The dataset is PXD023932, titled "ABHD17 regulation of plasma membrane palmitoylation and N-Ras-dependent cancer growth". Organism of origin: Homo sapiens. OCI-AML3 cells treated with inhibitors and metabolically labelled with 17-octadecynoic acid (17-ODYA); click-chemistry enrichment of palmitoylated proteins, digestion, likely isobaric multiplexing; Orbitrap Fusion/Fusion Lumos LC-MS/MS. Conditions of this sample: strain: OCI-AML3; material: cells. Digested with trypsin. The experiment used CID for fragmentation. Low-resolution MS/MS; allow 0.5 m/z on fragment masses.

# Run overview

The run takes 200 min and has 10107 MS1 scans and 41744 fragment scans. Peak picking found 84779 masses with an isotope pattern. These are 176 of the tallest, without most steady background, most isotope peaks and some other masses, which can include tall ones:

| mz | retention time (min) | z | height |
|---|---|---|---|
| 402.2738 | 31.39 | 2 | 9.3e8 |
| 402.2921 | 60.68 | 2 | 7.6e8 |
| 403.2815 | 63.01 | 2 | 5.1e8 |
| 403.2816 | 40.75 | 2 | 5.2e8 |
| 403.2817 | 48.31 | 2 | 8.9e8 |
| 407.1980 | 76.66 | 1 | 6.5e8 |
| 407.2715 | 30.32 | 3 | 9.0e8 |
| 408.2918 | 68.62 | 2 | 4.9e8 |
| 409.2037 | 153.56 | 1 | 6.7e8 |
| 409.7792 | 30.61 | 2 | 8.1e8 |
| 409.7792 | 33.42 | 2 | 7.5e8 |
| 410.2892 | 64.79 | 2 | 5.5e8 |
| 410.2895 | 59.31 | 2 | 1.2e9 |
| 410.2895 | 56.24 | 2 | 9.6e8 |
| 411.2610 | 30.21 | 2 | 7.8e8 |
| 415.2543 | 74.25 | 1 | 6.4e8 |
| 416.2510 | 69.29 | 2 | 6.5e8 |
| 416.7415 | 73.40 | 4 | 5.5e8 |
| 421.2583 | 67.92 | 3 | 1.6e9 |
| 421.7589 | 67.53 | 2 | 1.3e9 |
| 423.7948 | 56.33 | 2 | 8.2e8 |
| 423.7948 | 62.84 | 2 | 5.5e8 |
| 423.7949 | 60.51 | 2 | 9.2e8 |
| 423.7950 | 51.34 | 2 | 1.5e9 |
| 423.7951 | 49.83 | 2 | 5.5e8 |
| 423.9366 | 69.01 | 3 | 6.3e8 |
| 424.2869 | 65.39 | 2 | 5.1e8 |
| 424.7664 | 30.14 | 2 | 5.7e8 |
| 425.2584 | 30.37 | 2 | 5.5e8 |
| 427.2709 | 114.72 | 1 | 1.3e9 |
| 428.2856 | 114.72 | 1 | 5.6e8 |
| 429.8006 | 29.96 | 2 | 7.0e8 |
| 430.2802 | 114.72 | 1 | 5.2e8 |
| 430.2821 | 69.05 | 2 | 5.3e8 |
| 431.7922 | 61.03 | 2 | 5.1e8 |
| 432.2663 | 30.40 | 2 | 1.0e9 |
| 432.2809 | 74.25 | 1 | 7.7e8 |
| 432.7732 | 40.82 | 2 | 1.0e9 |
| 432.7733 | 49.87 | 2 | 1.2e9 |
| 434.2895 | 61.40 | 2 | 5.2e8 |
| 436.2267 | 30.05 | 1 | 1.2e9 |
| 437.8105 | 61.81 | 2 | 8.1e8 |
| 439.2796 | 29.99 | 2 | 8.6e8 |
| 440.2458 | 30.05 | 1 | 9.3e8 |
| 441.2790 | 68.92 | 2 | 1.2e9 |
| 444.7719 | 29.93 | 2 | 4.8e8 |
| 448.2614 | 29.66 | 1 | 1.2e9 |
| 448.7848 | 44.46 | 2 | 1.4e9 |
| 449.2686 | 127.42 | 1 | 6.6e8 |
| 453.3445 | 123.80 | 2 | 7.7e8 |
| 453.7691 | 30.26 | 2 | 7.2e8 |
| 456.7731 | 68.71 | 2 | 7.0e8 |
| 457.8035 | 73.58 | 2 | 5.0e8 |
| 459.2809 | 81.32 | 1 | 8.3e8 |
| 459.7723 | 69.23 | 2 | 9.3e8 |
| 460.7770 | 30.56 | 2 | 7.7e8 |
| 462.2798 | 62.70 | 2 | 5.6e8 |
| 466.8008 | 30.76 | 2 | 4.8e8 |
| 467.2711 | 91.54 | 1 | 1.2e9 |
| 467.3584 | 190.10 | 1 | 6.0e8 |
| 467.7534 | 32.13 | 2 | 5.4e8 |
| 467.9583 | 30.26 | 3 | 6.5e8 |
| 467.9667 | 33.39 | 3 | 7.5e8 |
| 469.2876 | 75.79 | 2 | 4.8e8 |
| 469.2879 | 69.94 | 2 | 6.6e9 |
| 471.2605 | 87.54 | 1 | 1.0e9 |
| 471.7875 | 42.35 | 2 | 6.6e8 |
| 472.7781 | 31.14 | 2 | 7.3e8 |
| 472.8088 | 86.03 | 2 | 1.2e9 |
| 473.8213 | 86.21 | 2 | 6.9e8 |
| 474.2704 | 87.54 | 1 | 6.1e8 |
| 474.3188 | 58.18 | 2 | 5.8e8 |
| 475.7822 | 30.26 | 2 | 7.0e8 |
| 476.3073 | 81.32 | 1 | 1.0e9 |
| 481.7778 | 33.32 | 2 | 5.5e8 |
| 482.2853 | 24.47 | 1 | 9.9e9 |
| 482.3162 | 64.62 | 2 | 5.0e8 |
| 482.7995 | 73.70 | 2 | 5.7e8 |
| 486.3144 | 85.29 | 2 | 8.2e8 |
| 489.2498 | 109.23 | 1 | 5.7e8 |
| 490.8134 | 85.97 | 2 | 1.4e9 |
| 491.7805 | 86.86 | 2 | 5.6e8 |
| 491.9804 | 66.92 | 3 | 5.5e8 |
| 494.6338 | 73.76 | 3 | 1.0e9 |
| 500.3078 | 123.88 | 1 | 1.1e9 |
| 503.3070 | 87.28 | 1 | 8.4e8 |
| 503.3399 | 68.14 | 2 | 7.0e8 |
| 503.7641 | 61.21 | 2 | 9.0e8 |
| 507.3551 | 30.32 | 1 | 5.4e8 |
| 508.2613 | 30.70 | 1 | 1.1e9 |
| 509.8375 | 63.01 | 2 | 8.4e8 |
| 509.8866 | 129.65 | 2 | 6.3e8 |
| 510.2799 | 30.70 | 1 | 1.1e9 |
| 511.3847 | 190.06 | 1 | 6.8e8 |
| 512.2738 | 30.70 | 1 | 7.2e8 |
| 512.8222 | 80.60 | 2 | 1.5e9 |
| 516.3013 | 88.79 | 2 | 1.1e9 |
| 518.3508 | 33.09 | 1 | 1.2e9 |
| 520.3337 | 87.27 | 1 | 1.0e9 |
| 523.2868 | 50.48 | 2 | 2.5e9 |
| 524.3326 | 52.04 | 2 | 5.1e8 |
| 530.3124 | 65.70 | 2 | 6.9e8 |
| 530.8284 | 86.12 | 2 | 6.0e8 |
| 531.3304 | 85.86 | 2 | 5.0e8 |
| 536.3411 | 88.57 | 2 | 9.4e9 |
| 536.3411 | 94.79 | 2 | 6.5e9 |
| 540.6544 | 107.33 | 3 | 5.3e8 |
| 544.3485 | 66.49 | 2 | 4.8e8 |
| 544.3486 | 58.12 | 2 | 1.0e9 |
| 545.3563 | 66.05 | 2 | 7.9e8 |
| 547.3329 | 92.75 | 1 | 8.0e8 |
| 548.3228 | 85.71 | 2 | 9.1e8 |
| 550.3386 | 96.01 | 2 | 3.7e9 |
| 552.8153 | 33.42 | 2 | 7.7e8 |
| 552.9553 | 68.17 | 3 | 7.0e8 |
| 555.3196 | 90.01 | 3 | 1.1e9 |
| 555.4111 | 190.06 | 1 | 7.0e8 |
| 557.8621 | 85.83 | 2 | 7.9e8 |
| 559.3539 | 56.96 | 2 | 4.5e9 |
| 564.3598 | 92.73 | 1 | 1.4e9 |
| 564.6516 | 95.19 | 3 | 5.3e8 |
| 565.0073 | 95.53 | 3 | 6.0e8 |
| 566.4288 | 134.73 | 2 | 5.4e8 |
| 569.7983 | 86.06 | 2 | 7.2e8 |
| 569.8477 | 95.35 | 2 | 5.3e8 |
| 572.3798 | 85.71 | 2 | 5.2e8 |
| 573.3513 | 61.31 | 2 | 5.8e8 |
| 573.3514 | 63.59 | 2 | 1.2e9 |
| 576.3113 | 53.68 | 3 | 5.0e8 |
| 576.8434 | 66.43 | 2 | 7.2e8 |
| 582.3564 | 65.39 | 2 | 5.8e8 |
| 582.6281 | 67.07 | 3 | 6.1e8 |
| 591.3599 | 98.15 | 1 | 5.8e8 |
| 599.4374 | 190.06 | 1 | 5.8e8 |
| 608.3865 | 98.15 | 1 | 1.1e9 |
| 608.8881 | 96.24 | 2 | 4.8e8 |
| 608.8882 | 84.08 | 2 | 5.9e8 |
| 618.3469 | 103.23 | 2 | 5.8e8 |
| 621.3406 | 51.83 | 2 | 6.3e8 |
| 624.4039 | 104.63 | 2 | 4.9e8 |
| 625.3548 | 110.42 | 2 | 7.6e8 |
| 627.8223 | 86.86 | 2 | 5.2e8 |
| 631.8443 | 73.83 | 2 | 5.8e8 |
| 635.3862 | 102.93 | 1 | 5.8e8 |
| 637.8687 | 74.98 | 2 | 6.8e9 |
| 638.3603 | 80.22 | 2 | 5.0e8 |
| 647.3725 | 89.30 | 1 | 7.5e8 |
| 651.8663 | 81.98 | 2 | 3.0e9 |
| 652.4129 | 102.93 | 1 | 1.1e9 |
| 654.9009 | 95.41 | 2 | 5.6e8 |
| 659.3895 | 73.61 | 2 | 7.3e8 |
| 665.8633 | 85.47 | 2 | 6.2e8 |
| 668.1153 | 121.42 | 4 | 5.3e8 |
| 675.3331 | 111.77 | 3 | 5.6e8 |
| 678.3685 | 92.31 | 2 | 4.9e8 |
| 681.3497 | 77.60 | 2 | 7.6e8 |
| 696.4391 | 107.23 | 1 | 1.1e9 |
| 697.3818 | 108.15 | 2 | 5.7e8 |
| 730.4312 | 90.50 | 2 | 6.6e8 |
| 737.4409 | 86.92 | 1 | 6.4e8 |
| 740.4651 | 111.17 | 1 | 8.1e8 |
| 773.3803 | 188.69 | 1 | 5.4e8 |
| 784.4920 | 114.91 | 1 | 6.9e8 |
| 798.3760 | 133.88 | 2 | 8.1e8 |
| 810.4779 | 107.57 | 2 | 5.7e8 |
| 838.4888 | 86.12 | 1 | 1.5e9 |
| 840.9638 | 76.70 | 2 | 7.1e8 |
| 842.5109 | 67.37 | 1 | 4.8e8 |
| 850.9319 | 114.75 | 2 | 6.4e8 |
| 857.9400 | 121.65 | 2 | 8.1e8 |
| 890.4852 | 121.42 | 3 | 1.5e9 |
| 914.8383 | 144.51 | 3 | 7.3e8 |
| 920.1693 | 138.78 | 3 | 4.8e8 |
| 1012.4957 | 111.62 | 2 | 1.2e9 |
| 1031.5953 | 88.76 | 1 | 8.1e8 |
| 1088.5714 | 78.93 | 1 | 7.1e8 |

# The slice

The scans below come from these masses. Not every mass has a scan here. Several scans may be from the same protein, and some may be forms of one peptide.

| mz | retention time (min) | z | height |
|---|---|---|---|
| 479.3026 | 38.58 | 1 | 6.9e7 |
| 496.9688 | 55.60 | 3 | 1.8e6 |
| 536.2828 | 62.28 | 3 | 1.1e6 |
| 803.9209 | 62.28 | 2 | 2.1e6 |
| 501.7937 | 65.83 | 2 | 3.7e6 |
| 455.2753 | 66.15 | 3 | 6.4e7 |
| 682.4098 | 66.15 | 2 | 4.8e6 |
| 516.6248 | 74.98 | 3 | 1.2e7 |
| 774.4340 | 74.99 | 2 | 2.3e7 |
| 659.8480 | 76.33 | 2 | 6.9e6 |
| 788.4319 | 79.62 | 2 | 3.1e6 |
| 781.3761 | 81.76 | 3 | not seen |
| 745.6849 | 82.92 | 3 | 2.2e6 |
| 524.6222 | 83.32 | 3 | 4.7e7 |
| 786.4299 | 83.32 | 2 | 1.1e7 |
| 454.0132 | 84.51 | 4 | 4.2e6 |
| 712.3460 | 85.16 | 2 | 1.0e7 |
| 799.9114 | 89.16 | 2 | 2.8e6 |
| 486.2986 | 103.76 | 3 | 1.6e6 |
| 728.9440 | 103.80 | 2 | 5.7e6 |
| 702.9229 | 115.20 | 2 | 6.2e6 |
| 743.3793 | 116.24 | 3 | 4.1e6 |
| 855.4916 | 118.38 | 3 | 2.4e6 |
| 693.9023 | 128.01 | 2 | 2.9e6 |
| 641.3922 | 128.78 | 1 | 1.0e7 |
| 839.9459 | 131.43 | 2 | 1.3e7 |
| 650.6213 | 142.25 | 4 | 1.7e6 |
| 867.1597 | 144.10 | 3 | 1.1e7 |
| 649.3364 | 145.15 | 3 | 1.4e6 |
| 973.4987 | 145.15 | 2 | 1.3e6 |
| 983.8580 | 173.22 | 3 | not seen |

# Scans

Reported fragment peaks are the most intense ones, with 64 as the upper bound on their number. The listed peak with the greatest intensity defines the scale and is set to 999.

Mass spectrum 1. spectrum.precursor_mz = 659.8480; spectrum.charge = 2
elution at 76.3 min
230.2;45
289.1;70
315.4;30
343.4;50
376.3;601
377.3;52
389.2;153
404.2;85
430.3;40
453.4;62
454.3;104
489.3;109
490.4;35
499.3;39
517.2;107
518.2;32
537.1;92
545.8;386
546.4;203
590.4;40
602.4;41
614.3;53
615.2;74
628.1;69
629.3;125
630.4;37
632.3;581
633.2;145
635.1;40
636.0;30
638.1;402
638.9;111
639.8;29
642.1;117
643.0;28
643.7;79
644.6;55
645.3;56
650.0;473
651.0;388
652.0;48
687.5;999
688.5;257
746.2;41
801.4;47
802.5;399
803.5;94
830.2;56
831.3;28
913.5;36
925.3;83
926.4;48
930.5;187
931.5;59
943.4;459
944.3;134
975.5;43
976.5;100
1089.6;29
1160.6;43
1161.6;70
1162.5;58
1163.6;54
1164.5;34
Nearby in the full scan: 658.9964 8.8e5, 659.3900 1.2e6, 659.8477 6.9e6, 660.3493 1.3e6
Ion assignments: y1+ 376.3, y2+ 489.3, y3+ 590.4, y4+ 687.5, y5+ 802.5, y6+ 930.5, y7++ 545.8, y8++ 602.4, b3+ 389.2, b4+ 517.2, b5+ 632.3, b7+ 830.2, b8+ 943.4, y6-NH3+ 913.5, b4-H2O+ 499.3, b5-H2O+ 614.3, b5-NH3+ 615.2, b8-H2O+ 925.3, y1+ isotope 377.3, y2+ isotope 490.4, b4+ isotope 518.2, b5+ isotope 633.2, y4+ isotope 688.5, y5+ isotope 803.5, b7+ isotope 831.3, y6+ isotope 931.5, b8+ isotope 944.3
Best match: DLC[+57.0215]QDPTIK[+229.1629], 99%
From: ADP-ribosyl cyclase/cyclic ADP-ribose hydrolase 1 (CD38, P28907)

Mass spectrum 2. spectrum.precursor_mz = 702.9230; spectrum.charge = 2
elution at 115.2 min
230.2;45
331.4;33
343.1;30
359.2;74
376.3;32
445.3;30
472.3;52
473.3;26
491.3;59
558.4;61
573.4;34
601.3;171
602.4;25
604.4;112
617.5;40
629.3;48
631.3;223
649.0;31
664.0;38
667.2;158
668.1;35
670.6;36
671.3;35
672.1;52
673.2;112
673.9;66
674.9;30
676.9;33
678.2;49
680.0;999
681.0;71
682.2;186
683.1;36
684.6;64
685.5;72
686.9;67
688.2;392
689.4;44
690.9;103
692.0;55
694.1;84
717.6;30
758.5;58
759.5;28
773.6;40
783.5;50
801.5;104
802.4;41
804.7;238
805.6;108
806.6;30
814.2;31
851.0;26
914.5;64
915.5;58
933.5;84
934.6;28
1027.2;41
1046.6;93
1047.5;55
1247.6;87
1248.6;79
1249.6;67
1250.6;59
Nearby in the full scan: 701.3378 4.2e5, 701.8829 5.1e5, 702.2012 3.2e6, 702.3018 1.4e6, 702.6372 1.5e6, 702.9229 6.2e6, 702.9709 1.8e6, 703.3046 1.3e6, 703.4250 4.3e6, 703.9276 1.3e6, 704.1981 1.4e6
Ion assignments: y1+ 376.3, y2+ 491.3, y3+ 604.4, y4+ 717.6, y5+ 804.7, y6+ 933.5, y7+ 1046.6, b2+ 472.3, b3+ 601.3, b4+ 688.2, b5+ 801.5, b6+ 914.5, b5-H2O+ 783.5, a1+ 331.4, a3+ 573.4, p-H2O++ 694.1, b3+ isotope 602.4, b4+ isotope 689.4, b5+ isotope 802.4, y5+ isotope 805.6, y6+ isotope 934.6, y7+ isotope 1047.5
Best match: [+229.1629]-ELESIIS[+27.9949]K[+229.1629], 90%
From: ADP-ribosyl cyclase/cyclic ADP-ribose hydrolase 1 (CD38, P28907)

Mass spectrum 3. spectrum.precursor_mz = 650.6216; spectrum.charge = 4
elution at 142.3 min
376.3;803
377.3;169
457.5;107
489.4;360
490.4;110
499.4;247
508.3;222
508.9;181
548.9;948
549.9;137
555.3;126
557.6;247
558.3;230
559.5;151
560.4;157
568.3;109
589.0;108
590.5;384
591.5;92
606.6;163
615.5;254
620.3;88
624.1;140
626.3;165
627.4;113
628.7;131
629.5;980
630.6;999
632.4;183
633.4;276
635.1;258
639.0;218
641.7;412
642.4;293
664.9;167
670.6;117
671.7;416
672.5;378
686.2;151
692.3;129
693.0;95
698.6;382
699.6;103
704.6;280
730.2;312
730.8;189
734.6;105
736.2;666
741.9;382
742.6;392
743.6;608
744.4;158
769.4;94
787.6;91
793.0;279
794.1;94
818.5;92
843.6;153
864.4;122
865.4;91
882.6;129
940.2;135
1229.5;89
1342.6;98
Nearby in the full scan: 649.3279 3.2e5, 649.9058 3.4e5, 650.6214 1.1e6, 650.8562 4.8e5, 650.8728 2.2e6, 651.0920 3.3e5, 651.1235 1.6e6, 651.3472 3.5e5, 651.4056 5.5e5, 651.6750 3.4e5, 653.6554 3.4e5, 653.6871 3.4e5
Ion assignments: y1+ 376.3, y2+ 489.4, y3+ 590.5, y5+ 818.5, y9++ 629.5, y10++ 686.2, y11++ 743.6, y12++ 793.0, y13++ 843.6, b9++ 615.5, b10++ 671.7, y11-H2O++ 734.6, b9-H2O++ 606.6, b14-H2O++ 882.6, b15-H2O++ 940.2, y1+ isotope 377.3, y2+ isotope 490.4, y3+ isotope 591.5
Best match: [+229.1629]-TILS[+27.9949]NQTVDIPENVDITLK[+229.1629], 45%; or [+229.1629]-T[+27.9949]ILSNQTVDIPENVDITLK[+229.1629], 35%; or [+229.1629]-TILSNQT[+27.9949]VDIPENVDITLK[+229.1629], 5%
The peaks do not settle the modification site.
From: Large ribosomal subunit protein uL6 (RPL9, P32969)

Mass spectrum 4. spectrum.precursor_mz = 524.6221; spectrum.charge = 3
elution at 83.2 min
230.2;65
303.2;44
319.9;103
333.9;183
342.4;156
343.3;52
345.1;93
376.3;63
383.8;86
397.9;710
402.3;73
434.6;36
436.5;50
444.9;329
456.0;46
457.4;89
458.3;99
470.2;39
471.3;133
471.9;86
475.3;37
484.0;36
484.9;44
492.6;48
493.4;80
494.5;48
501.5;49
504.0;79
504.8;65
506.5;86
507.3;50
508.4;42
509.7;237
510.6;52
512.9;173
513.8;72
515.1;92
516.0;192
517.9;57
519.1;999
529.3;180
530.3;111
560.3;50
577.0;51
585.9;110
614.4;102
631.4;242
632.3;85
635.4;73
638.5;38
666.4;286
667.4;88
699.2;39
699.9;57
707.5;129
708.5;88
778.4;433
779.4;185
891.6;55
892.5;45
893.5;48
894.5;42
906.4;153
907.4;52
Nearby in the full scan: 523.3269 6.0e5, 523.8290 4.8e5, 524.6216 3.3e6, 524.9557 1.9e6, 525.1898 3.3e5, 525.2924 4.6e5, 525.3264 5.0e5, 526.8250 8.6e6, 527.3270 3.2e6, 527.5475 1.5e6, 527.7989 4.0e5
Ion assignments: y2+ 303.2, y3+ 402.3, y4+ 530.3, y5+ 631.4, y6+ 778.4, y7+ 906.4, b1+ 345.1, b2+ 458.3, b3+ 529.3, b4+ 666.4, b4++ 333.9, b5++ 397.9, b6++ 471.3, b8++ 585.9, b9++ 635.4, y7-H2O++ 444.9, b7-H2O++ 512.9, y10++ or y5-NH3+ 614.4, y5+ isotope 632.3, b4+ isotope 667.4, y6+ isotope 779.4, y7+ isotope 907.4
Best match: [+229.1629]-DLAHQFTQVQR, 99%
From: ADP-ribosyl cyclase/cyclic ADP-ribose hydrolase 1 (CD38, P28907)

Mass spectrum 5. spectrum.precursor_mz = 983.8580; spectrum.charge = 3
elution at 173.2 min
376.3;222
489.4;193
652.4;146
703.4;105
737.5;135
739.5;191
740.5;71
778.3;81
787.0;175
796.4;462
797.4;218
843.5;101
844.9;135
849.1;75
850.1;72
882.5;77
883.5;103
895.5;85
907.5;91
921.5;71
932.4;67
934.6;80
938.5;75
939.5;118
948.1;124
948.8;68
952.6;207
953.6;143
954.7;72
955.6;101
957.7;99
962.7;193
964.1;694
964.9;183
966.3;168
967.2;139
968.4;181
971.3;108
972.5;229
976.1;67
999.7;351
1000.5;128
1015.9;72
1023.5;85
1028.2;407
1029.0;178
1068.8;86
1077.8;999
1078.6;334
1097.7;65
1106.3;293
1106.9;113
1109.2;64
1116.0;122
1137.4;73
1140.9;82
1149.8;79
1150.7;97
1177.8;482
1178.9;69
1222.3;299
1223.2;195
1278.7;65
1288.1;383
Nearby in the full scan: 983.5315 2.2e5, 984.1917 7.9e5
Ion assignments: y1+ 376.3, y2+ 489.4, y3+ 652.4, y4+ 739.5, y5+ 796.4, y6+ 895.5, y7+ 952.6, y8+ 1023.5, y15++ 921.5, b10++ 737.5, b11++ 787.0, b12++ 843.5, b13++ 907.5, b14++ 964.1, b15++ 999.7, b16++ 1028.2, b17++ 1077.8, b18++ 1106.3, b19++ 1149.8, b21++ 1288.1, b20-H2O++ 1222.3, b21-H2O++ 1278.7, y4+ isotope 740.5, y5+ isotope 797.4, y7+ isotope 953.6
Best match: [+229.1629]-YETLEEDSNYVLQLAGVGSYLK[+229.1629], 90%
From: Carbohydrate sulfotransferase 11 (CHST11, Q9NPF2)

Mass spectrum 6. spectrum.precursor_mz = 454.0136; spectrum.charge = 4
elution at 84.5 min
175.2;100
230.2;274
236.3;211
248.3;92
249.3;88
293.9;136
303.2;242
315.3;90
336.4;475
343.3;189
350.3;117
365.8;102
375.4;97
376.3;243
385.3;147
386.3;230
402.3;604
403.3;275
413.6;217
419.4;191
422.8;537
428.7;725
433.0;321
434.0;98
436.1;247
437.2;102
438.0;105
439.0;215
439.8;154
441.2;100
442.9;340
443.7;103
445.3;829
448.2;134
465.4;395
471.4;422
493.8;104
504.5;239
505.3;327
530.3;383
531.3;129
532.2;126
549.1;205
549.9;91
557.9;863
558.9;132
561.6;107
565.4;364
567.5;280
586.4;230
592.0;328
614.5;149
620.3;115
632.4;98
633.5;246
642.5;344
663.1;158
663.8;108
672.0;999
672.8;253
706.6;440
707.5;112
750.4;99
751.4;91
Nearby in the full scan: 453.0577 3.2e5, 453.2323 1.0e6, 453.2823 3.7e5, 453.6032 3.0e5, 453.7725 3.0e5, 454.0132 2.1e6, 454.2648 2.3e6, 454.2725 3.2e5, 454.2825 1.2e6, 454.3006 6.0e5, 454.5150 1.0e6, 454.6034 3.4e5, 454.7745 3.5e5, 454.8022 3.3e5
Relative to scan 4, the neutral mass is about 241.18 Da heavier. Shared peaks include that scan's y2+, y3+ and y4+. Moved by the same mass, divided by the ion's charge: that scan's b1+ to 586.4 (b3+ here), b6++ to 592.0 (b8++ here), b8++ to 706.6 (b10++ here).
Ion assignments: y1+ 175.2, y2+ 303.2, y3+ 402.3, y4+ 530.3, y9++ 557.9, y10++ 614.5, y11++ 672.0, b2+ 471.4, b2++ 236.3, b3+ 586.4, b3++ 293.9, b4++ 350.3, b8++ 592.0, b9++ 642.5, b9+++ 428.7, b10++ 706.6, y4+ isotope 531.3
Best match: IK[+229.1629]DLAHQFTQVQR, 99%
From: ADP-ribosyl cyclase/cyclic ADP-ribose hydrolase 1 (CD38, P28907)

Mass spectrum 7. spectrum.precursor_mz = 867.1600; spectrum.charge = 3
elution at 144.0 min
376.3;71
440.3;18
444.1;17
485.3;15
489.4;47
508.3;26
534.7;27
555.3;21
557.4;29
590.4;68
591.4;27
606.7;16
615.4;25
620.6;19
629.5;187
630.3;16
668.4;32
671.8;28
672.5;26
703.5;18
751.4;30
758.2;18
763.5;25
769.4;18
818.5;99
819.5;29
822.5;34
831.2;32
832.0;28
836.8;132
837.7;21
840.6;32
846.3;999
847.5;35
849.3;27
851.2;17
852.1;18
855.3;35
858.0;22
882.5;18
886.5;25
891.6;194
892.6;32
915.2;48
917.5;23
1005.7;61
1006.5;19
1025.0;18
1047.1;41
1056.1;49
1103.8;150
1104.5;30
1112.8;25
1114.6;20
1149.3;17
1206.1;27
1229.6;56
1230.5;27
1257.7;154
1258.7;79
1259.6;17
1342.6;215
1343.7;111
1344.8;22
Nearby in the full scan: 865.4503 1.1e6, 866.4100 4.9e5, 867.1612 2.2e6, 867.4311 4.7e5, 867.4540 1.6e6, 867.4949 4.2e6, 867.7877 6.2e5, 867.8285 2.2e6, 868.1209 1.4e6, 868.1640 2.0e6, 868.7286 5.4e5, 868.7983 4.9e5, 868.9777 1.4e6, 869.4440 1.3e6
Ion assignments: y1+ 376.3, y2+ 489.4, y3+ 590.4, y5+ 818.5, y6+ 917.5, y9+ 1257.7, y9++ 629.5, b3+ 557.4, b4+ 672.5, b9+ 1229.6, b9++ 615.4, b10+ 1342.6, b14++ 891.6, b16++ 1005.7, b17++ 1056.1, b18++ 1112.8, b18-H2O++ 1103.8, y3+ isotope 591.4, y5+ isotope 819.5, b9+ isotope 1230.5, y9+ isotope 1258.7, b10+ isotope 1343.7
Best match: [+229.1629]-TILS[+27.9949]NQTVDIPENVDITLK[+229.1629], 50%; or [+229.1629]-TILSNQT[+27.9949]VDIPENVDITLK[+229.1629], 35%
The peaks do not settle the modification site.
From: Large ribosomal subunit protein uL6 (RPL9, P32969)

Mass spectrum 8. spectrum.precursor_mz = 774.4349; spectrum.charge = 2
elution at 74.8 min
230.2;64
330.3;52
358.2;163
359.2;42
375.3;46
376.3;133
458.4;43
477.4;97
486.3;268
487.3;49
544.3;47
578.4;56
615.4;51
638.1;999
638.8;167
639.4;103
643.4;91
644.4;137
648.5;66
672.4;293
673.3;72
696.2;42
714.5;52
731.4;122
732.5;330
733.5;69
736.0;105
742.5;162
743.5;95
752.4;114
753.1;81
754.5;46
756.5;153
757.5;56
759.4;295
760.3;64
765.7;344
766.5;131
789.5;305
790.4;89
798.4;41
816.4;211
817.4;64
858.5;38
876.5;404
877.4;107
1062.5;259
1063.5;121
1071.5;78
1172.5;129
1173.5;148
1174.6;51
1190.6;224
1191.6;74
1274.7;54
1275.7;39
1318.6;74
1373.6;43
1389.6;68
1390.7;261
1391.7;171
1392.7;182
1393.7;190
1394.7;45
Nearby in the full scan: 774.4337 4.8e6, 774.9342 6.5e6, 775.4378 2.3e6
Ion assignments: y1+ 376.3, y2+ 477.4, y3+ 578.4, y5+ 732.5, y6+ 789.5, y7+ 876.5, y8+ 1062.5, y9+ 1190.6, b1+ 358.2, b2+ 486.3, b3+ 672.4, b4+ 759.4, b5+ 816.4, b8+ 1071.5, b9+ 1172.5, y5-H2O+ 714.5, y7-H2O+ 858.5, y9-NH3+ 1173.5, b4-NH3+ 742.5, b5-H2O+ 798.4, a1+ 330.3, a2+ 458.4, a3+ 644.4, a4+ 731.4, p-H2O++ 765.7, b2+ isotope 487.3, b3+ isotope 673.3, y5+ isotope 733.5, b4-NH3+ isotope 743.5, b4+ isotope 760.3, y6+ isotope 790.4, b5+ isotope 817.4, y7+ isotope 877.4, y8+ isotope 1063.5, y9-NH3+ isotope 1174.6, y9+ isotope 1191.6
Best match: [+229.1629]-QQWSGPGTTK[+229.1629], 99%
From: ADP-ribosyl cyclase/cyclic ADP-ribose hydrolase 1 (CD38, P28907)

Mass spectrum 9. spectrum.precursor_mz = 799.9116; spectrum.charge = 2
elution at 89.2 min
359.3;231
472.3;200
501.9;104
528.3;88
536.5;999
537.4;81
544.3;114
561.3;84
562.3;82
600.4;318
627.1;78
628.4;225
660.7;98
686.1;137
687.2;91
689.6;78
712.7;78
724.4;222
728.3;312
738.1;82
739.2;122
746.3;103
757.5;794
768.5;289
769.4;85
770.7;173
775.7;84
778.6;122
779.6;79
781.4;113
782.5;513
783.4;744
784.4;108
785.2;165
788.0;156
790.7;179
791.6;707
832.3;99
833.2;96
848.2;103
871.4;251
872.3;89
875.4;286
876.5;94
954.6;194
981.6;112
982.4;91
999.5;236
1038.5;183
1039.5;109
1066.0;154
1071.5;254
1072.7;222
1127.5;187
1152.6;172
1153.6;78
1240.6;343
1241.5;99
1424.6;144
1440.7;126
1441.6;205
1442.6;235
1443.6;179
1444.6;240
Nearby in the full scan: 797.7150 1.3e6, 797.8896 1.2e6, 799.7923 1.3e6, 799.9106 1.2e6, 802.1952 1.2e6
Ion assignments: y5+ 561.3, y6+ 724.4, y7+ 871.4, y8+ 999.5, y9+ 1127.5, y10+ 1240.6, b1+ 359.3, b2+ 472.3, b3+ 600.4, b4+ 728.3, b5+ 875.4, b6+ 1038.5, b7+ 1152.6, b10+ 1424.6, y5-NH3+ 544.3, y7+ isotope 872.3, b5+ isotope 876.5, b6+ isotope 1039.5, b7+ isotope 1153.6, y10+ isotope 1241.5
Best match: [+229.1629]-ELQQFYNSQGR, 99%
From: Interferon regulatory factor 8 (IRF8, Q02556)

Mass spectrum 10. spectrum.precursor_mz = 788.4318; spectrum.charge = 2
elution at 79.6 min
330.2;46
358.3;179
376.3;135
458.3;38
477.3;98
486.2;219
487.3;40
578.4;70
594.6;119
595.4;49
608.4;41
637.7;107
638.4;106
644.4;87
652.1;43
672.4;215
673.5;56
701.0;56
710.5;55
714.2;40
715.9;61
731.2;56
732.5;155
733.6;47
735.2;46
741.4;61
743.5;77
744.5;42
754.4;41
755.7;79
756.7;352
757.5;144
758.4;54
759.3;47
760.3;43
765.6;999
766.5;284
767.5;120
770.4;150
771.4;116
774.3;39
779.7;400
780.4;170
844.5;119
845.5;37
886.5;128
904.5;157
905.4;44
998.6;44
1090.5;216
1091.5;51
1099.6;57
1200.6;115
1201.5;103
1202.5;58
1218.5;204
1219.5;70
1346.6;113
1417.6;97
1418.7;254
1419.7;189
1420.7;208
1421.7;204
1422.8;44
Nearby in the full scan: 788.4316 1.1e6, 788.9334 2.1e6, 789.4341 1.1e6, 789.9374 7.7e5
Relative to scan 8, this peptide measures about 27.99 Da heavier. The peaks in common include scan 8's b2+, b3+, y1+, y2+, y3+ and y5+. Shifted by that mass: that scan's b5+ to 844.5, b8+ to 1099.6, b9+ to 1200.6, y7+ to 904.5, y8+ to 1090.5.
Ion assignments: y1+ 376.3, y2+ 477.3, y3+ 578.4, y5+ 732.5, y7+ 904.5, y8+ 1090.5, y9+ 1218.5, b2+ 486.2, b3+ 672.4, b5+ 844.5, b7+ 998.6, b8+ 1099.6, b9+ 1200.6, y7-H2O+ 886.5, b4-NH3+ 770.4, a1+ 330.2, a2+ 458.3, a3+ 644.4, b1+ or y1-H2O+ 358.3, p-H2O++ 779.7, p-NH3++ 780.4, b2+ isotope 487.3, b3+ isotope 673.5, y5+ isotope 733.6, b5+ isotope 845.5, y7+ isotope 905.4, y8+ isotope 1091.5, b9+ isotope 1201.5, y9+ isotope 1219.5
Best match: [+229.1629]-QQWS[+27.9949]GPGTTK[+229.1629], 80%
From: ADP-ribosyl cyclase/cyclic ADP-ribose hydrolase 1 (CD38, P28907), if the peptide is right

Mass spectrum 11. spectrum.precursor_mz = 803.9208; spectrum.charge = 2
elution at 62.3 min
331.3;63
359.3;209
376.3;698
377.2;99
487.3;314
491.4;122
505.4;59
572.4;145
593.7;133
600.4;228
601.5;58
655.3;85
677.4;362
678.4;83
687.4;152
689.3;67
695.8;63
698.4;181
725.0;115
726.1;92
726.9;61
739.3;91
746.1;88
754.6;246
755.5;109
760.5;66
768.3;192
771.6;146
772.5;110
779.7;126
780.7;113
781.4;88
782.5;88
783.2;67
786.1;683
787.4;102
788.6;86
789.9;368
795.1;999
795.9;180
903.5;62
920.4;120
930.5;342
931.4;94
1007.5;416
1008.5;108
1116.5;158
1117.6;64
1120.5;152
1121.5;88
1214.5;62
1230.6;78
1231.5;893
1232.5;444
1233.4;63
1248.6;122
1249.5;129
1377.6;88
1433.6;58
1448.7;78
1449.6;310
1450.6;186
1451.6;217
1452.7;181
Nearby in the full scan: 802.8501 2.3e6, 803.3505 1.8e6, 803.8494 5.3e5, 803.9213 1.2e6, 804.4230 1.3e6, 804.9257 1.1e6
Ion assignments: y1+ 376.3, y2+ 491.4, y4+ 677.4, y6+ 920.4, y7+ 1007.5, y8+ 1120.5, y9+ 1248.6, b1+ 359.3, b2+ 487.3, b3+ 600.4, b4+ 687.4, b6+ 930.5, b8+ 1116.5, b9+ 1231.5, y6-NH3+ 903.5, y9-H2O+ 1230.6, b9-NH3+ 1214.5, a1+ 331.3, a3+ 572.4, p-H2O++ 795.1, y1+ isotope 377.2, b3+ isotope 601.5, y4+ isotope 678.4, b6+ isotope 931.4, y7+ isotope 1008.5, b8+ isotope 1117.6, y8+ isotope 1121.5, b9+ isotope 1232.5
Best match: [+229.1629]-EQISNEGEDK[+229.1629], 99%
From: Transmembrane channel-like protein 6 (TMC6, Q7Z403)

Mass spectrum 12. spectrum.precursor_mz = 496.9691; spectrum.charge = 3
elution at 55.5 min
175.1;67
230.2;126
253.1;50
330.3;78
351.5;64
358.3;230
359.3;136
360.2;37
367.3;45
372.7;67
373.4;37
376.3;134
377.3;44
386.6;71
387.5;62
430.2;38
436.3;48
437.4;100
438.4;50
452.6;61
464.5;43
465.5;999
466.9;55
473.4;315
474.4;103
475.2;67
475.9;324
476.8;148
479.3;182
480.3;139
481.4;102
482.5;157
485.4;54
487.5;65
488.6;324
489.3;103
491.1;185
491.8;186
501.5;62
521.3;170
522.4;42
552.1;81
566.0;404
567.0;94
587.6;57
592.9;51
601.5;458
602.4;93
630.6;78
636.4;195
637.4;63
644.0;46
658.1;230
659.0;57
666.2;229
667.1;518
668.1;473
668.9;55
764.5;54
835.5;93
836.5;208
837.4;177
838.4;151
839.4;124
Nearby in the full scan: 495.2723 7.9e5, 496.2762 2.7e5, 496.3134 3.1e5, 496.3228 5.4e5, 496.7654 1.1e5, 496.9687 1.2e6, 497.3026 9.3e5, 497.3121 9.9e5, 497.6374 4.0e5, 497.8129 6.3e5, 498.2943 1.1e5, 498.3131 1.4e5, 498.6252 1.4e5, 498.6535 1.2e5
Ion assignments: y1+ 175.1, y4+ 488.6, b1+ 587.6, b4++ 437.4, b5++ 501.5, b6++ 566.0, b7++ 601.5, b8++ 658.1, p-H2O+++ 491.1
Best match: [+229.1629]-K[+229.1629]NATQEALR, 99%
From: Carbohydrate sulfotransferase 11 (CHST11, Q9NPF2)

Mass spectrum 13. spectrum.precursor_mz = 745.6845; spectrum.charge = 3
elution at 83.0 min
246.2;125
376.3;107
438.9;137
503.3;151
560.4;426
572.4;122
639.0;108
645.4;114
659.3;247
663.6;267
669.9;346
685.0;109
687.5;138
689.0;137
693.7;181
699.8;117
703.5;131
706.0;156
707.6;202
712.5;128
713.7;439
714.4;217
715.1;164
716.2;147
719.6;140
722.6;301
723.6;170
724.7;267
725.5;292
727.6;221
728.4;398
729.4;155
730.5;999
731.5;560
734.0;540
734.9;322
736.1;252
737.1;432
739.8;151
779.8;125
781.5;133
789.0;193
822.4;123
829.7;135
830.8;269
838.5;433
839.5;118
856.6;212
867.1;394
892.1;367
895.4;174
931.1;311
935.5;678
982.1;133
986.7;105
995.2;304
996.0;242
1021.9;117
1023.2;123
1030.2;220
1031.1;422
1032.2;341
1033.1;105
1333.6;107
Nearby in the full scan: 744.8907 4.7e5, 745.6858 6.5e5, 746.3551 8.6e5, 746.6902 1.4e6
Ion assignments: nothing assigned
Best match: not identified

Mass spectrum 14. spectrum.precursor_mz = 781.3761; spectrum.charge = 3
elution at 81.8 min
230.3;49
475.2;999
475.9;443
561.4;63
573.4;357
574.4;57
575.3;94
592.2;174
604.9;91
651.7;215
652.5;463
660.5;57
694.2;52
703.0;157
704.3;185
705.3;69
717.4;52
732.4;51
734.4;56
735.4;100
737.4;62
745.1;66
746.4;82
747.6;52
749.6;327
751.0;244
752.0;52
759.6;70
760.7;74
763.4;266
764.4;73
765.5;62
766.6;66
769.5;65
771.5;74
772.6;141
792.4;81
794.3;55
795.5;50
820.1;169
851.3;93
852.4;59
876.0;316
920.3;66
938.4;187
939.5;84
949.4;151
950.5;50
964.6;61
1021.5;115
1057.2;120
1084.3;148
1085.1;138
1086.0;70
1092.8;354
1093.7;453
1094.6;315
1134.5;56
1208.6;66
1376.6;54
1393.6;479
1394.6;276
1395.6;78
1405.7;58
Ion assignments: y4+ 592.2, y5+ 949.4, y5++ 475.2, y7++ 561.4, y8+ 1208.6, y8++ 604.9, y10++ 703.0, y11++ 746.4, y12++ 820.1, y14++ 964.6, y15++ 1021.5, b3+ 575.3, b4+ 704.3, b5+ 851.3, b6+ 938.4, b8+ 1134.5, b11+ 1393.6, b12++ 876.0, b15++ 1084.3, y11-H2O++ 737.4, b6-H2O+ 920.3, b11-NH3+ 1376.6, b4+ isotope 705.3, b5+ isotope 852.4, b6+ isotope 939.5, y5+ isotope 950.5, b11+ isotope 1394.6
Best match: [+229.1629]-ANC[+57.0215]EFSPVSGDK[+229.1629]PC[+57.0215]C[+57.0215]R, 99%
From: ADP-ribosyl cyclase/cyclic ADP-ribose hydrolase 1 (CD38, P28907)

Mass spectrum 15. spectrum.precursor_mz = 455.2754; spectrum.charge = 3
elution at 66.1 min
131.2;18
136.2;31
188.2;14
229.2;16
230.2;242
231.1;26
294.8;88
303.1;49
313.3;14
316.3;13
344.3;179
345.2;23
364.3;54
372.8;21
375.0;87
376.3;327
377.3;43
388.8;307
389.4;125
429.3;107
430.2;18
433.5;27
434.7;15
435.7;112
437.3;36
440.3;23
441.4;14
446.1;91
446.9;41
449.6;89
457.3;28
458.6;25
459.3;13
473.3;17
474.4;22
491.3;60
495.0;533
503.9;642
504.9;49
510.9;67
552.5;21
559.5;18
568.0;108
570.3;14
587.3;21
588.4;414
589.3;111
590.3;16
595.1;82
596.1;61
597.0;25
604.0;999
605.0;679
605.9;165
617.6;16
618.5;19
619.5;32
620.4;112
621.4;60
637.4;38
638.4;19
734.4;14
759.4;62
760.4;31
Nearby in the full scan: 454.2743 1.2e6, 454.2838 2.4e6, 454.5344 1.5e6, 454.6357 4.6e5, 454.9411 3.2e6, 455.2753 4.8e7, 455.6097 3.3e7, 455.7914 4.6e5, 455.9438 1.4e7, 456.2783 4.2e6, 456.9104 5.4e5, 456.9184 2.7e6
Ion assignments: y1+ 376.3, y2+ 491.3, y3+ 588.4, y3++ 294.8, y4++ 372.8, y6++ 510.9, b1+ 344.3, b2+ 457.3, b3+ 620.4, b4++ 388.8, b5++ 437.3, b6++ 495.0, y2-NH3+ 474.4, b2-NH3+ 440.3, b4-NH3+ 759.4, a2+ 429.3, p-H2O+++ 449.6, immonium Y 136.2, y1+ isotope 377.3, y3+ isotope 589.3, b3+ isotope 621.4, b4-NH3+ isotope 760.4
Best match: [+229.1629]-NIYRPDK[+229.1629], 99%
From: ADP-ribosyl cyclase/cyclic ADP-ribose hydrolase 1 (CD38, P28907)

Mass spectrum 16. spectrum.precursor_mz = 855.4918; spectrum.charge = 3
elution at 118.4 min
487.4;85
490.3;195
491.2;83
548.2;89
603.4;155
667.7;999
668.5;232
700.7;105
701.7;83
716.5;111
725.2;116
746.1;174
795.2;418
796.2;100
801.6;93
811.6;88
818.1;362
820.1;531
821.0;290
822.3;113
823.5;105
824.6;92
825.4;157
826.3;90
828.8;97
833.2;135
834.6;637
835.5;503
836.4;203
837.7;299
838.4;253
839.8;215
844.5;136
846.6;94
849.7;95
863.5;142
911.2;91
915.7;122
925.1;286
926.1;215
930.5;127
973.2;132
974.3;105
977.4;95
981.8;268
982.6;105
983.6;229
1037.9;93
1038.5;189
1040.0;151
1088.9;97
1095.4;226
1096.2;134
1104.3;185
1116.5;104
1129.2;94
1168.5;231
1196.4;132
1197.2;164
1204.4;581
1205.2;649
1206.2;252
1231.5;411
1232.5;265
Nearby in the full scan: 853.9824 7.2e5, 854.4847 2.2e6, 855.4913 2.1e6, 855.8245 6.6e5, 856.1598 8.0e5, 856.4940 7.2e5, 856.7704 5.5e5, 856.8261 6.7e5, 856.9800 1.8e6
Against scan 11, the neutral mass is about 957.63 Da heavier. The peaks in common include scan 11's b2+, b6+, b8+ and b9+.
Ion assignments: y2+ 490.3, y3+ 603.4, y4+ 716.5, y5+ 863.5, y7++ 667.7, y8++ 725.2, y10++ 818.1, b2+ 487.4, b6+ 930.5, b8+ 1116.5, b9+ 1231.5, b10++ 795.2, b12++ 925.1, b13++ 981.8, y5-NH3+ 846.6, p-H2O+++ 849.7, y2+ isotope 491.2, b9+ isotope 1232.5
Best match: [+229.1629]-EQISNEGEDK[+229.1629]IFLINK[+229.1629], 99%
From: Transmembrane channel-like protein 6 (TMC6, Q7Z403)

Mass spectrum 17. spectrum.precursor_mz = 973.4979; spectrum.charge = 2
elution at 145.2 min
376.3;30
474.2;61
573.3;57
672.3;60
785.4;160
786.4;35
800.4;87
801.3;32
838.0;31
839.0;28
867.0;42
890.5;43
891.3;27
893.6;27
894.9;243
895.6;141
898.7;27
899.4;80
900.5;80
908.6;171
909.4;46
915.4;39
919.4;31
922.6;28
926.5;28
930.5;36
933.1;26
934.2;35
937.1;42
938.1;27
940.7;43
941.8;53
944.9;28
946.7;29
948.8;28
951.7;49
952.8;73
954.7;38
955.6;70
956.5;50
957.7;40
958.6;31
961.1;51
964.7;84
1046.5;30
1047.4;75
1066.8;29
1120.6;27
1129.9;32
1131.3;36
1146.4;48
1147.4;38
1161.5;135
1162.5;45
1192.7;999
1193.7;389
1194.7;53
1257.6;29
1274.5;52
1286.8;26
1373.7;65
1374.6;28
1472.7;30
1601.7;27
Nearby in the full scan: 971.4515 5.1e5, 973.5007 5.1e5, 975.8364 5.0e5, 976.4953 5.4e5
Ion assignments: y6+ 785.4, y8+ 1047.4, y10+ 1274.5, y11+ 1373.7, y12+ 1472.7, y13+ 1601.7, b2+ 474.2, b3+ 573.3, b4+ 672.3, b5+ 800.4, b6+ 899.4, b7+ 1046.5, b8+ 1161.5, y10-NH3+ 1257.6, p-H2O++ 964.7, y6+ isotope 786.4, b8+ isotope 1162.5, y11+ isotope 1374.6
Best match: [+229.1629]-DEVVQVFDTSQFFR, 99%
From: Interferon regulatory factor 8 (IRF8, Q02556)

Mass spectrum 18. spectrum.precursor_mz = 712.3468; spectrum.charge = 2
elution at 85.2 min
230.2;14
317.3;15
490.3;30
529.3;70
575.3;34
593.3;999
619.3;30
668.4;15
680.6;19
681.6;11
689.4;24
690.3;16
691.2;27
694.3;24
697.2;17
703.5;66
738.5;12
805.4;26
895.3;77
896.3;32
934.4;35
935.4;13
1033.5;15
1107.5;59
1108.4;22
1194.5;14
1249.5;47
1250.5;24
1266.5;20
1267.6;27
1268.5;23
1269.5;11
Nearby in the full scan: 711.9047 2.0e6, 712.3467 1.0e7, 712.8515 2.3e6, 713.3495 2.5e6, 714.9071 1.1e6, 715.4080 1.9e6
Ion assignments: y4+ 490.3, y5+ 619.3, y7+ 895.3, y9+ 1107.5, b3+ 529.3, b5+ 805.4, b6+ 934.4, b7+ 1033.5, b9+ 1249.5, p-H2O++ 703.5, y7+ isotope 896.3, b6+ isotope 935.4, y9+ isotope 1108.4, b9+ isotope 1250.5
Best match: [+229.1629]-SPDFEEVTDR, 99%
From: Interferon regulatory factor 8 (IRF8, Q02556)

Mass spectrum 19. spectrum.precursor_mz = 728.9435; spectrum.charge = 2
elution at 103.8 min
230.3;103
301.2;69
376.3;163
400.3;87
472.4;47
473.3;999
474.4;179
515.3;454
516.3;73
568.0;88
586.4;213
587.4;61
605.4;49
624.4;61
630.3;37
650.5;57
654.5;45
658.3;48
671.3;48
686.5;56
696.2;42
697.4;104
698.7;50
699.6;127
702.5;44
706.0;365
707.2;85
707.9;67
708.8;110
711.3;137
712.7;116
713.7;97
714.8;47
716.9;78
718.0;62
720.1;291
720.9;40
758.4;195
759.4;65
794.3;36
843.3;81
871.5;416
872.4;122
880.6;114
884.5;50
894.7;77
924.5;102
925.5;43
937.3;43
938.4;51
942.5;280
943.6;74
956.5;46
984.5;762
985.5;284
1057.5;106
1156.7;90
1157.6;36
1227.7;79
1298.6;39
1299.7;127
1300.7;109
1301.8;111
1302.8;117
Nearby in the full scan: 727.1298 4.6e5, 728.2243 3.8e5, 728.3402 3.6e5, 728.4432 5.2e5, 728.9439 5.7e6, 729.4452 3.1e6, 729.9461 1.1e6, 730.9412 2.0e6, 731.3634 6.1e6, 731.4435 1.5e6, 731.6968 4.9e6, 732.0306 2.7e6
Ion assignments: y1+ 376.3, y2+ 473.3, y3+ 586.4, y4+ 699.6, y6+ 942.5, y7+ 1057.5, y8+ 1156.7, b1+ 301.2, b2+ 400.3, b3+ 515.3, b4+ 630.3, b5+ 758.4, b6+ 871.5, b7+ 984.5, y6-H2O+ 924.5, a7+ 956.5, p-H2O++ 720.1, y2+ isotope 474.4, b3+ isotope 516.3, y3+ isotope 587.4, b5+ isotope 759.4, b6+ isotope 872.4, y6+ isotope 943.6, b7+ isotope 985.5, y8+ isotope 1157.6
Best match: [+229.1629]-AVDS[+27.9949]QILPK[+229.1629], 90%
From: Large ribosomal subunit protein eL6 (RPL6, Q02878)

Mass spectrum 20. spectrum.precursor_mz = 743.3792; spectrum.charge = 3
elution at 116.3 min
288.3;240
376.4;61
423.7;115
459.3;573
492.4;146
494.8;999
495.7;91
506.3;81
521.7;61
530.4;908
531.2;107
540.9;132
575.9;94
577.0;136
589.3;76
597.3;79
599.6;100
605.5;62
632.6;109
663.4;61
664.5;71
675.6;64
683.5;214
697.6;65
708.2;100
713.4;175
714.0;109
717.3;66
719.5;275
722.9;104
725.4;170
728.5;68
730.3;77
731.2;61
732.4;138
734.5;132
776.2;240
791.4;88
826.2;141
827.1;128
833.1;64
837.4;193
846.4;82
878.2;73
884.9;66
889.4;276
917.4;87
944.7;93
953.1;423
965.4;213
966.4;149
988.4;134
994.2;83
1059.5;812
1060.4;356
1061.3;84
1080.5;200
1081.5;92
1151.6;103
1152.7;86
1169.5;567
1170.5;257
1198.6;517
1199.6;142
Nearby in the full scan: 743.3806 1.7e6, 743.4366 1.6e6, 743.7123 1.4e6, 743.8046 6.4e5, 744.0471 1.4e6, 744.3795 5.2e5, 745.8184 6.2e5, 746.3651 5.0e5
Ion assignments: y5+ 577.0, y7+ 791.4, y11+ 1169.5, b5+ 717.3, b6+ 846.4, b7+ 917.4, b8+ 988.4, b8++ 494.8, b9+ 1059.5, b9++ 530.4, b13++ 719.5, b14++ 776.2, a3+ 459.3, a7+ 889.4, b9+ isotope 1060.4, y11+ isotope 1170.5
Best match: [+229.1629]-VGTTEEAAAPPALLTDEQDA, 90%
From: Transmembrane channel-like protein 6 (TMC6, Q7Z403)

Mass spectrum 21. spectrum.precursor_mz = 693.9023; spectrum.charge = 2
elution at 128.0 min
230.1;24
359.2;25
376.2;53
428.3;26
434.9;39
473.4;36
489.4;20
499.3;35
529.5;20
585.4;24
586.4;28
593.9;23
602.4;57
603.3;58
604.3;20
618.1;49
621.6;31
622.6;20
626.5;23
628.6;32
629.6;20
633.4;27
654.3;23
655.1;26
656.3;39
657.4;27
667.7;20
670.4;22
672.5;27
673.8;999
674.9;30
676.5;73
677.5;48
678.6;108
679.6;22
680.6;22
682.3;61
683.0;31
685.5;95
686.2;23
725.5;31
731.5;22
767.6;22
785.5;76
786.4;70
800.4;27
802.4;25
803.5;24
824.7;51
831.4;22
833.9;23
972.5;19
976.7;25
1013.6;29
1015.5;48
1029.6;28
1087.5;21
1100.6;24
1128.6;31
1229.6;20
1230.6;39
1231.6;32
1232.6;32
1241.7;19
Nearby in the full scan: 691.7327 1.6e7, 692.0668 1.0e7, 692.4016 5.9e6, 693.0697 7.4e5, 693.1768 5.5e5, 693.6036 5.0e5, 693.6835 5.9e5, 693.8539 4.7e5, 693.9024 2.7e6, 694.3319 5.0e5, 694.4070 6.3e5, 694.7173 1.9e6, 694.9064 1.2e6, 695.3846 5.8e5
Ion assignments: y4+ 602.4, y5+ 731.5, y6+ 802.4, b1+ 359.2, b4+ 656.3
Best match: [+229.1629]-ELLAEWQLR, 90%
From: Transmembrane channel-like protein 6 (TMC6, Q7Z403)

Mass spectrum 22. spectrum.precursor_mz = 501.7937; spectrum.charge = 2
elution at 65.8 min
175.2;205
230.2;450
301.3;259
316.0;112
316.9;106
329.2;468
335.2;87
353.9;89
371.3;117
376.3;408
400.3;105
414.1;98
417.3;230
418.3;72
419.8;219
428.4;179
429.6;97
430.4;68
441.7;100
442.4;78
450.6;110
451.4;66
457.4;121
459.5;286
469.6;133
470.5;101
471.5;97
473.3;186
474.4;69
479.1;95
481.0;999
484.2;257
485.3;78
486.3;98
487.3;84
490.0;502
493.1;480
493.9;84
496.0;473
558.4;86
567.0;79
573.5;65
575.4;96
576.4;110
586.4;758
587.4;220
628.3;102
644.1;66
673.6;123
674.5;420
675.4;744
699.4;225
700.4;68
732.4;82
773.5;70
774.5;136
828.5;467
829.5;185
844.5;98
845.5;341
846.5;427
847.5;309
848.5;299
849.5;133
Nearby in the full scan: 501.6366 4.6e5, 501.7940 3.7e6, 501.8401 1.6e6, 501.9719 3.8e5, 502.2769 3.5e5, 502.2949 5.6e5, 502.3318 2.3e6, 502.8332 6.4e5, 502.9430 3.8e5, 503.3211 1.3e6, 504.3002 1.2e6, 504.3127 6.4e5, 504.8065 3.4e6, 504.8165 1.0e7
Ion assignments: y1+ 175.2, y3+ 417.3, y5+ 587.4, b1+ 301.3, b3+ 473.3, b4+ 586.4, b5+ 699.4, b6+ 828.5, a4+ 558.4, p-H2O++ 493.1, y3+ isotope 418.3, b3+ isotope 474.4, b5+ isotope 700.4, b6+ isotope 829.5
Best match: [+229.1629]-ADGLIER, 95%
From: Lipoxygenase homology domain-containing protein 1 (LOXHD1, Q8IVV2)

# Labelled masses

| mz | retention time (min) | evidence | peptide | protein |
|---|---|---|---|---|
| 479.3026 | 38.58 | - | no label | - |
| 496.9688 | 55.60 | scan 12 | [+229.1629]-K[+229.1629]NATQEALR | CHST11 |
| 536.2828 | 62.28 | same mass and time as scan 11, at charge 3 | [+229.1629]-EQISNEGEDK[+229.1629] | TMC6 |
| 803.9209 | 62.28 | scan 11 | [+229.1629]-EQISNEGEDK[+229.1629] | TMC6 |
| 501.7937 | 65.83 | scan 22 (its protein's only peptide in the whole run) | [+229.1629]-ADGLIER | LOXHD1 (rests on one peptide) |
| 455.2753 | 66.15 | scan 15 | [+229.1629]-NIYRPDK[+229.1629] | CD38 |
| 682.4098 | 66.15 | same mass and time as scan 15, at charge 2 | [+229.1629]-NIYRPDK[+229.1629] | CD38 |
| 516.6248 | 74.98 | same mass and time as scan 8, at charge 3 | [+229.1629]-QQWSGPGTTK[+229.1629] | CD38 |
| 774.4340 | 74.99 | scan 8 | [+229.1629]-QQWSGPGTTK[+229.1629] | CD38 |
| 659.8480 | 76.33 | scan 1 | DLC[+57.0215]QDPTIK[+229.1629] | CD38 |
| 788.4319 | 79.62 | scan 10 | [+229.1629]-QQWS[+27.9949]GPGTTK[+229.1629] (uncertain) | CD38, if the peptide is right |
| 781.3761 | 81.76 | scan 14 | [+229.1629]-ANC[+57.0215]EFSPVSGDK[+229.1629]PC[+57.0215]C[+57.0215]R | CD38 |
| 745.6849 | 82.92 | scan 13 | no label | - |
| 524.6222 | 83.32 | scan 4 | [+229.1629]-DLAHQFTQVQR | CD38 |
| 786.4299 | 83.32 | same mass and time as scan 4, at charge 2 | [+229.1629]-DLAHQFTQVQR | CD38 |
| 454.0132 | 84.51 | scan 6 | IK[+229.1629]DLAHQFTQVQR | CD38 |
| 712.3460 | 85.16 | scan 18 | [+229.1629]-SPDFEEVTDR | IRF8 |
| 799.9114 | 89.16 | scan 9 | [+229.1629]-ELQQFYNSQGR | IRF8 |
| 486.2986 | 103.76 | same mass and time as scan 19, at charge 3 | [+229.1629]-AVDS[+27.9949]QILPK[+229.1629] | RPL6 |
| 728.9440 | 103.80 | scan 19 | [+229.1629]-AVDS[+27.9949]QILPK[+229.1629] | RPL6 |
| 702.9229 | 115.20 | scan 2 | [+229.1629]-ELESIIS[+27.9949]K[+229.1629] | CD38 |
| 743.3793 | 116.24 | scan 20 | [+229.1629]-VGTTEEAAAPPALLTDEQDA | TMC6 |
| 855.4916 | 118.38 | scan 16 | [+229.1629]-EQISNEGEDK[+229.1629]IFLINK[+229.1629] | TMC6 |
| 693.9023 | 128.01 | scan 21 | [+229.1629]-ELLAEWQLR | TMC6 |
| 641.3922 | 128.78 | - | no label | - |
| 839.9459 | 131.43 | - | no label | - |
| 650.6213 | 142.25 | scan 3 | [+229.1629]-TILS[+27.9949]NQTVDIPENVDITLK[+229.1629] (site uncertain) | RPL9 |
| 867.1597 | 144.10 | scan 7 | [+229.1629]-TILS[+27.9949]NQTVDIPENVDITLK[+229.1629] (site uncertain) | RPL9 |
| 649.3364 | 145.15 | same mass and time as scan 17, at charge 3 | [+229.1629]-DEVVQVFDTSQFFR | IRF8 |
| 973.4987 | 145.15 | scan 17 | [+229.1629]-DEVVQVFDTSQFFR | IRF8 |
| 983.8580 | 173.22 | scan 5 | [+229.1629]-YETLEEDSNYVLQLAGVGSYLK[+229.1629] | CHST11 |

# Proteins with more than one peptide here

- Scans 1, 2, 4, 6, 8, 14 and 15: 7 peptides of ADP-ribosyl cyclase/cyclic ADP-ribose hydrolase 1 (CD38, P28907). These scans cover residues 2-17, 48-57, 128-140, 252-268 and 277-283 of its 300 residues. Scan 10 may belong here too.
- Scans 5 and 12: 2 peptides of Carbohydrate sulfotransferase 11 (CHST11, Q9NPF2). These scans cover residues 222-230 and 279-300 of its 352 residues.
- Scans 9, 17 and 18: 3 peptides of Interferon regulatory factor 8 (IRF8, Q02556). These scans cover residues 89-98 and 316-340 of its 426 residues.
- Scans 11, 16, 20 and 21: 4 peptides of Transmembrane channel-like protein 6 (TMC6, Q7Z403). These scans cover residues 410-418, 755-770 and 786-805 of its 805 residues.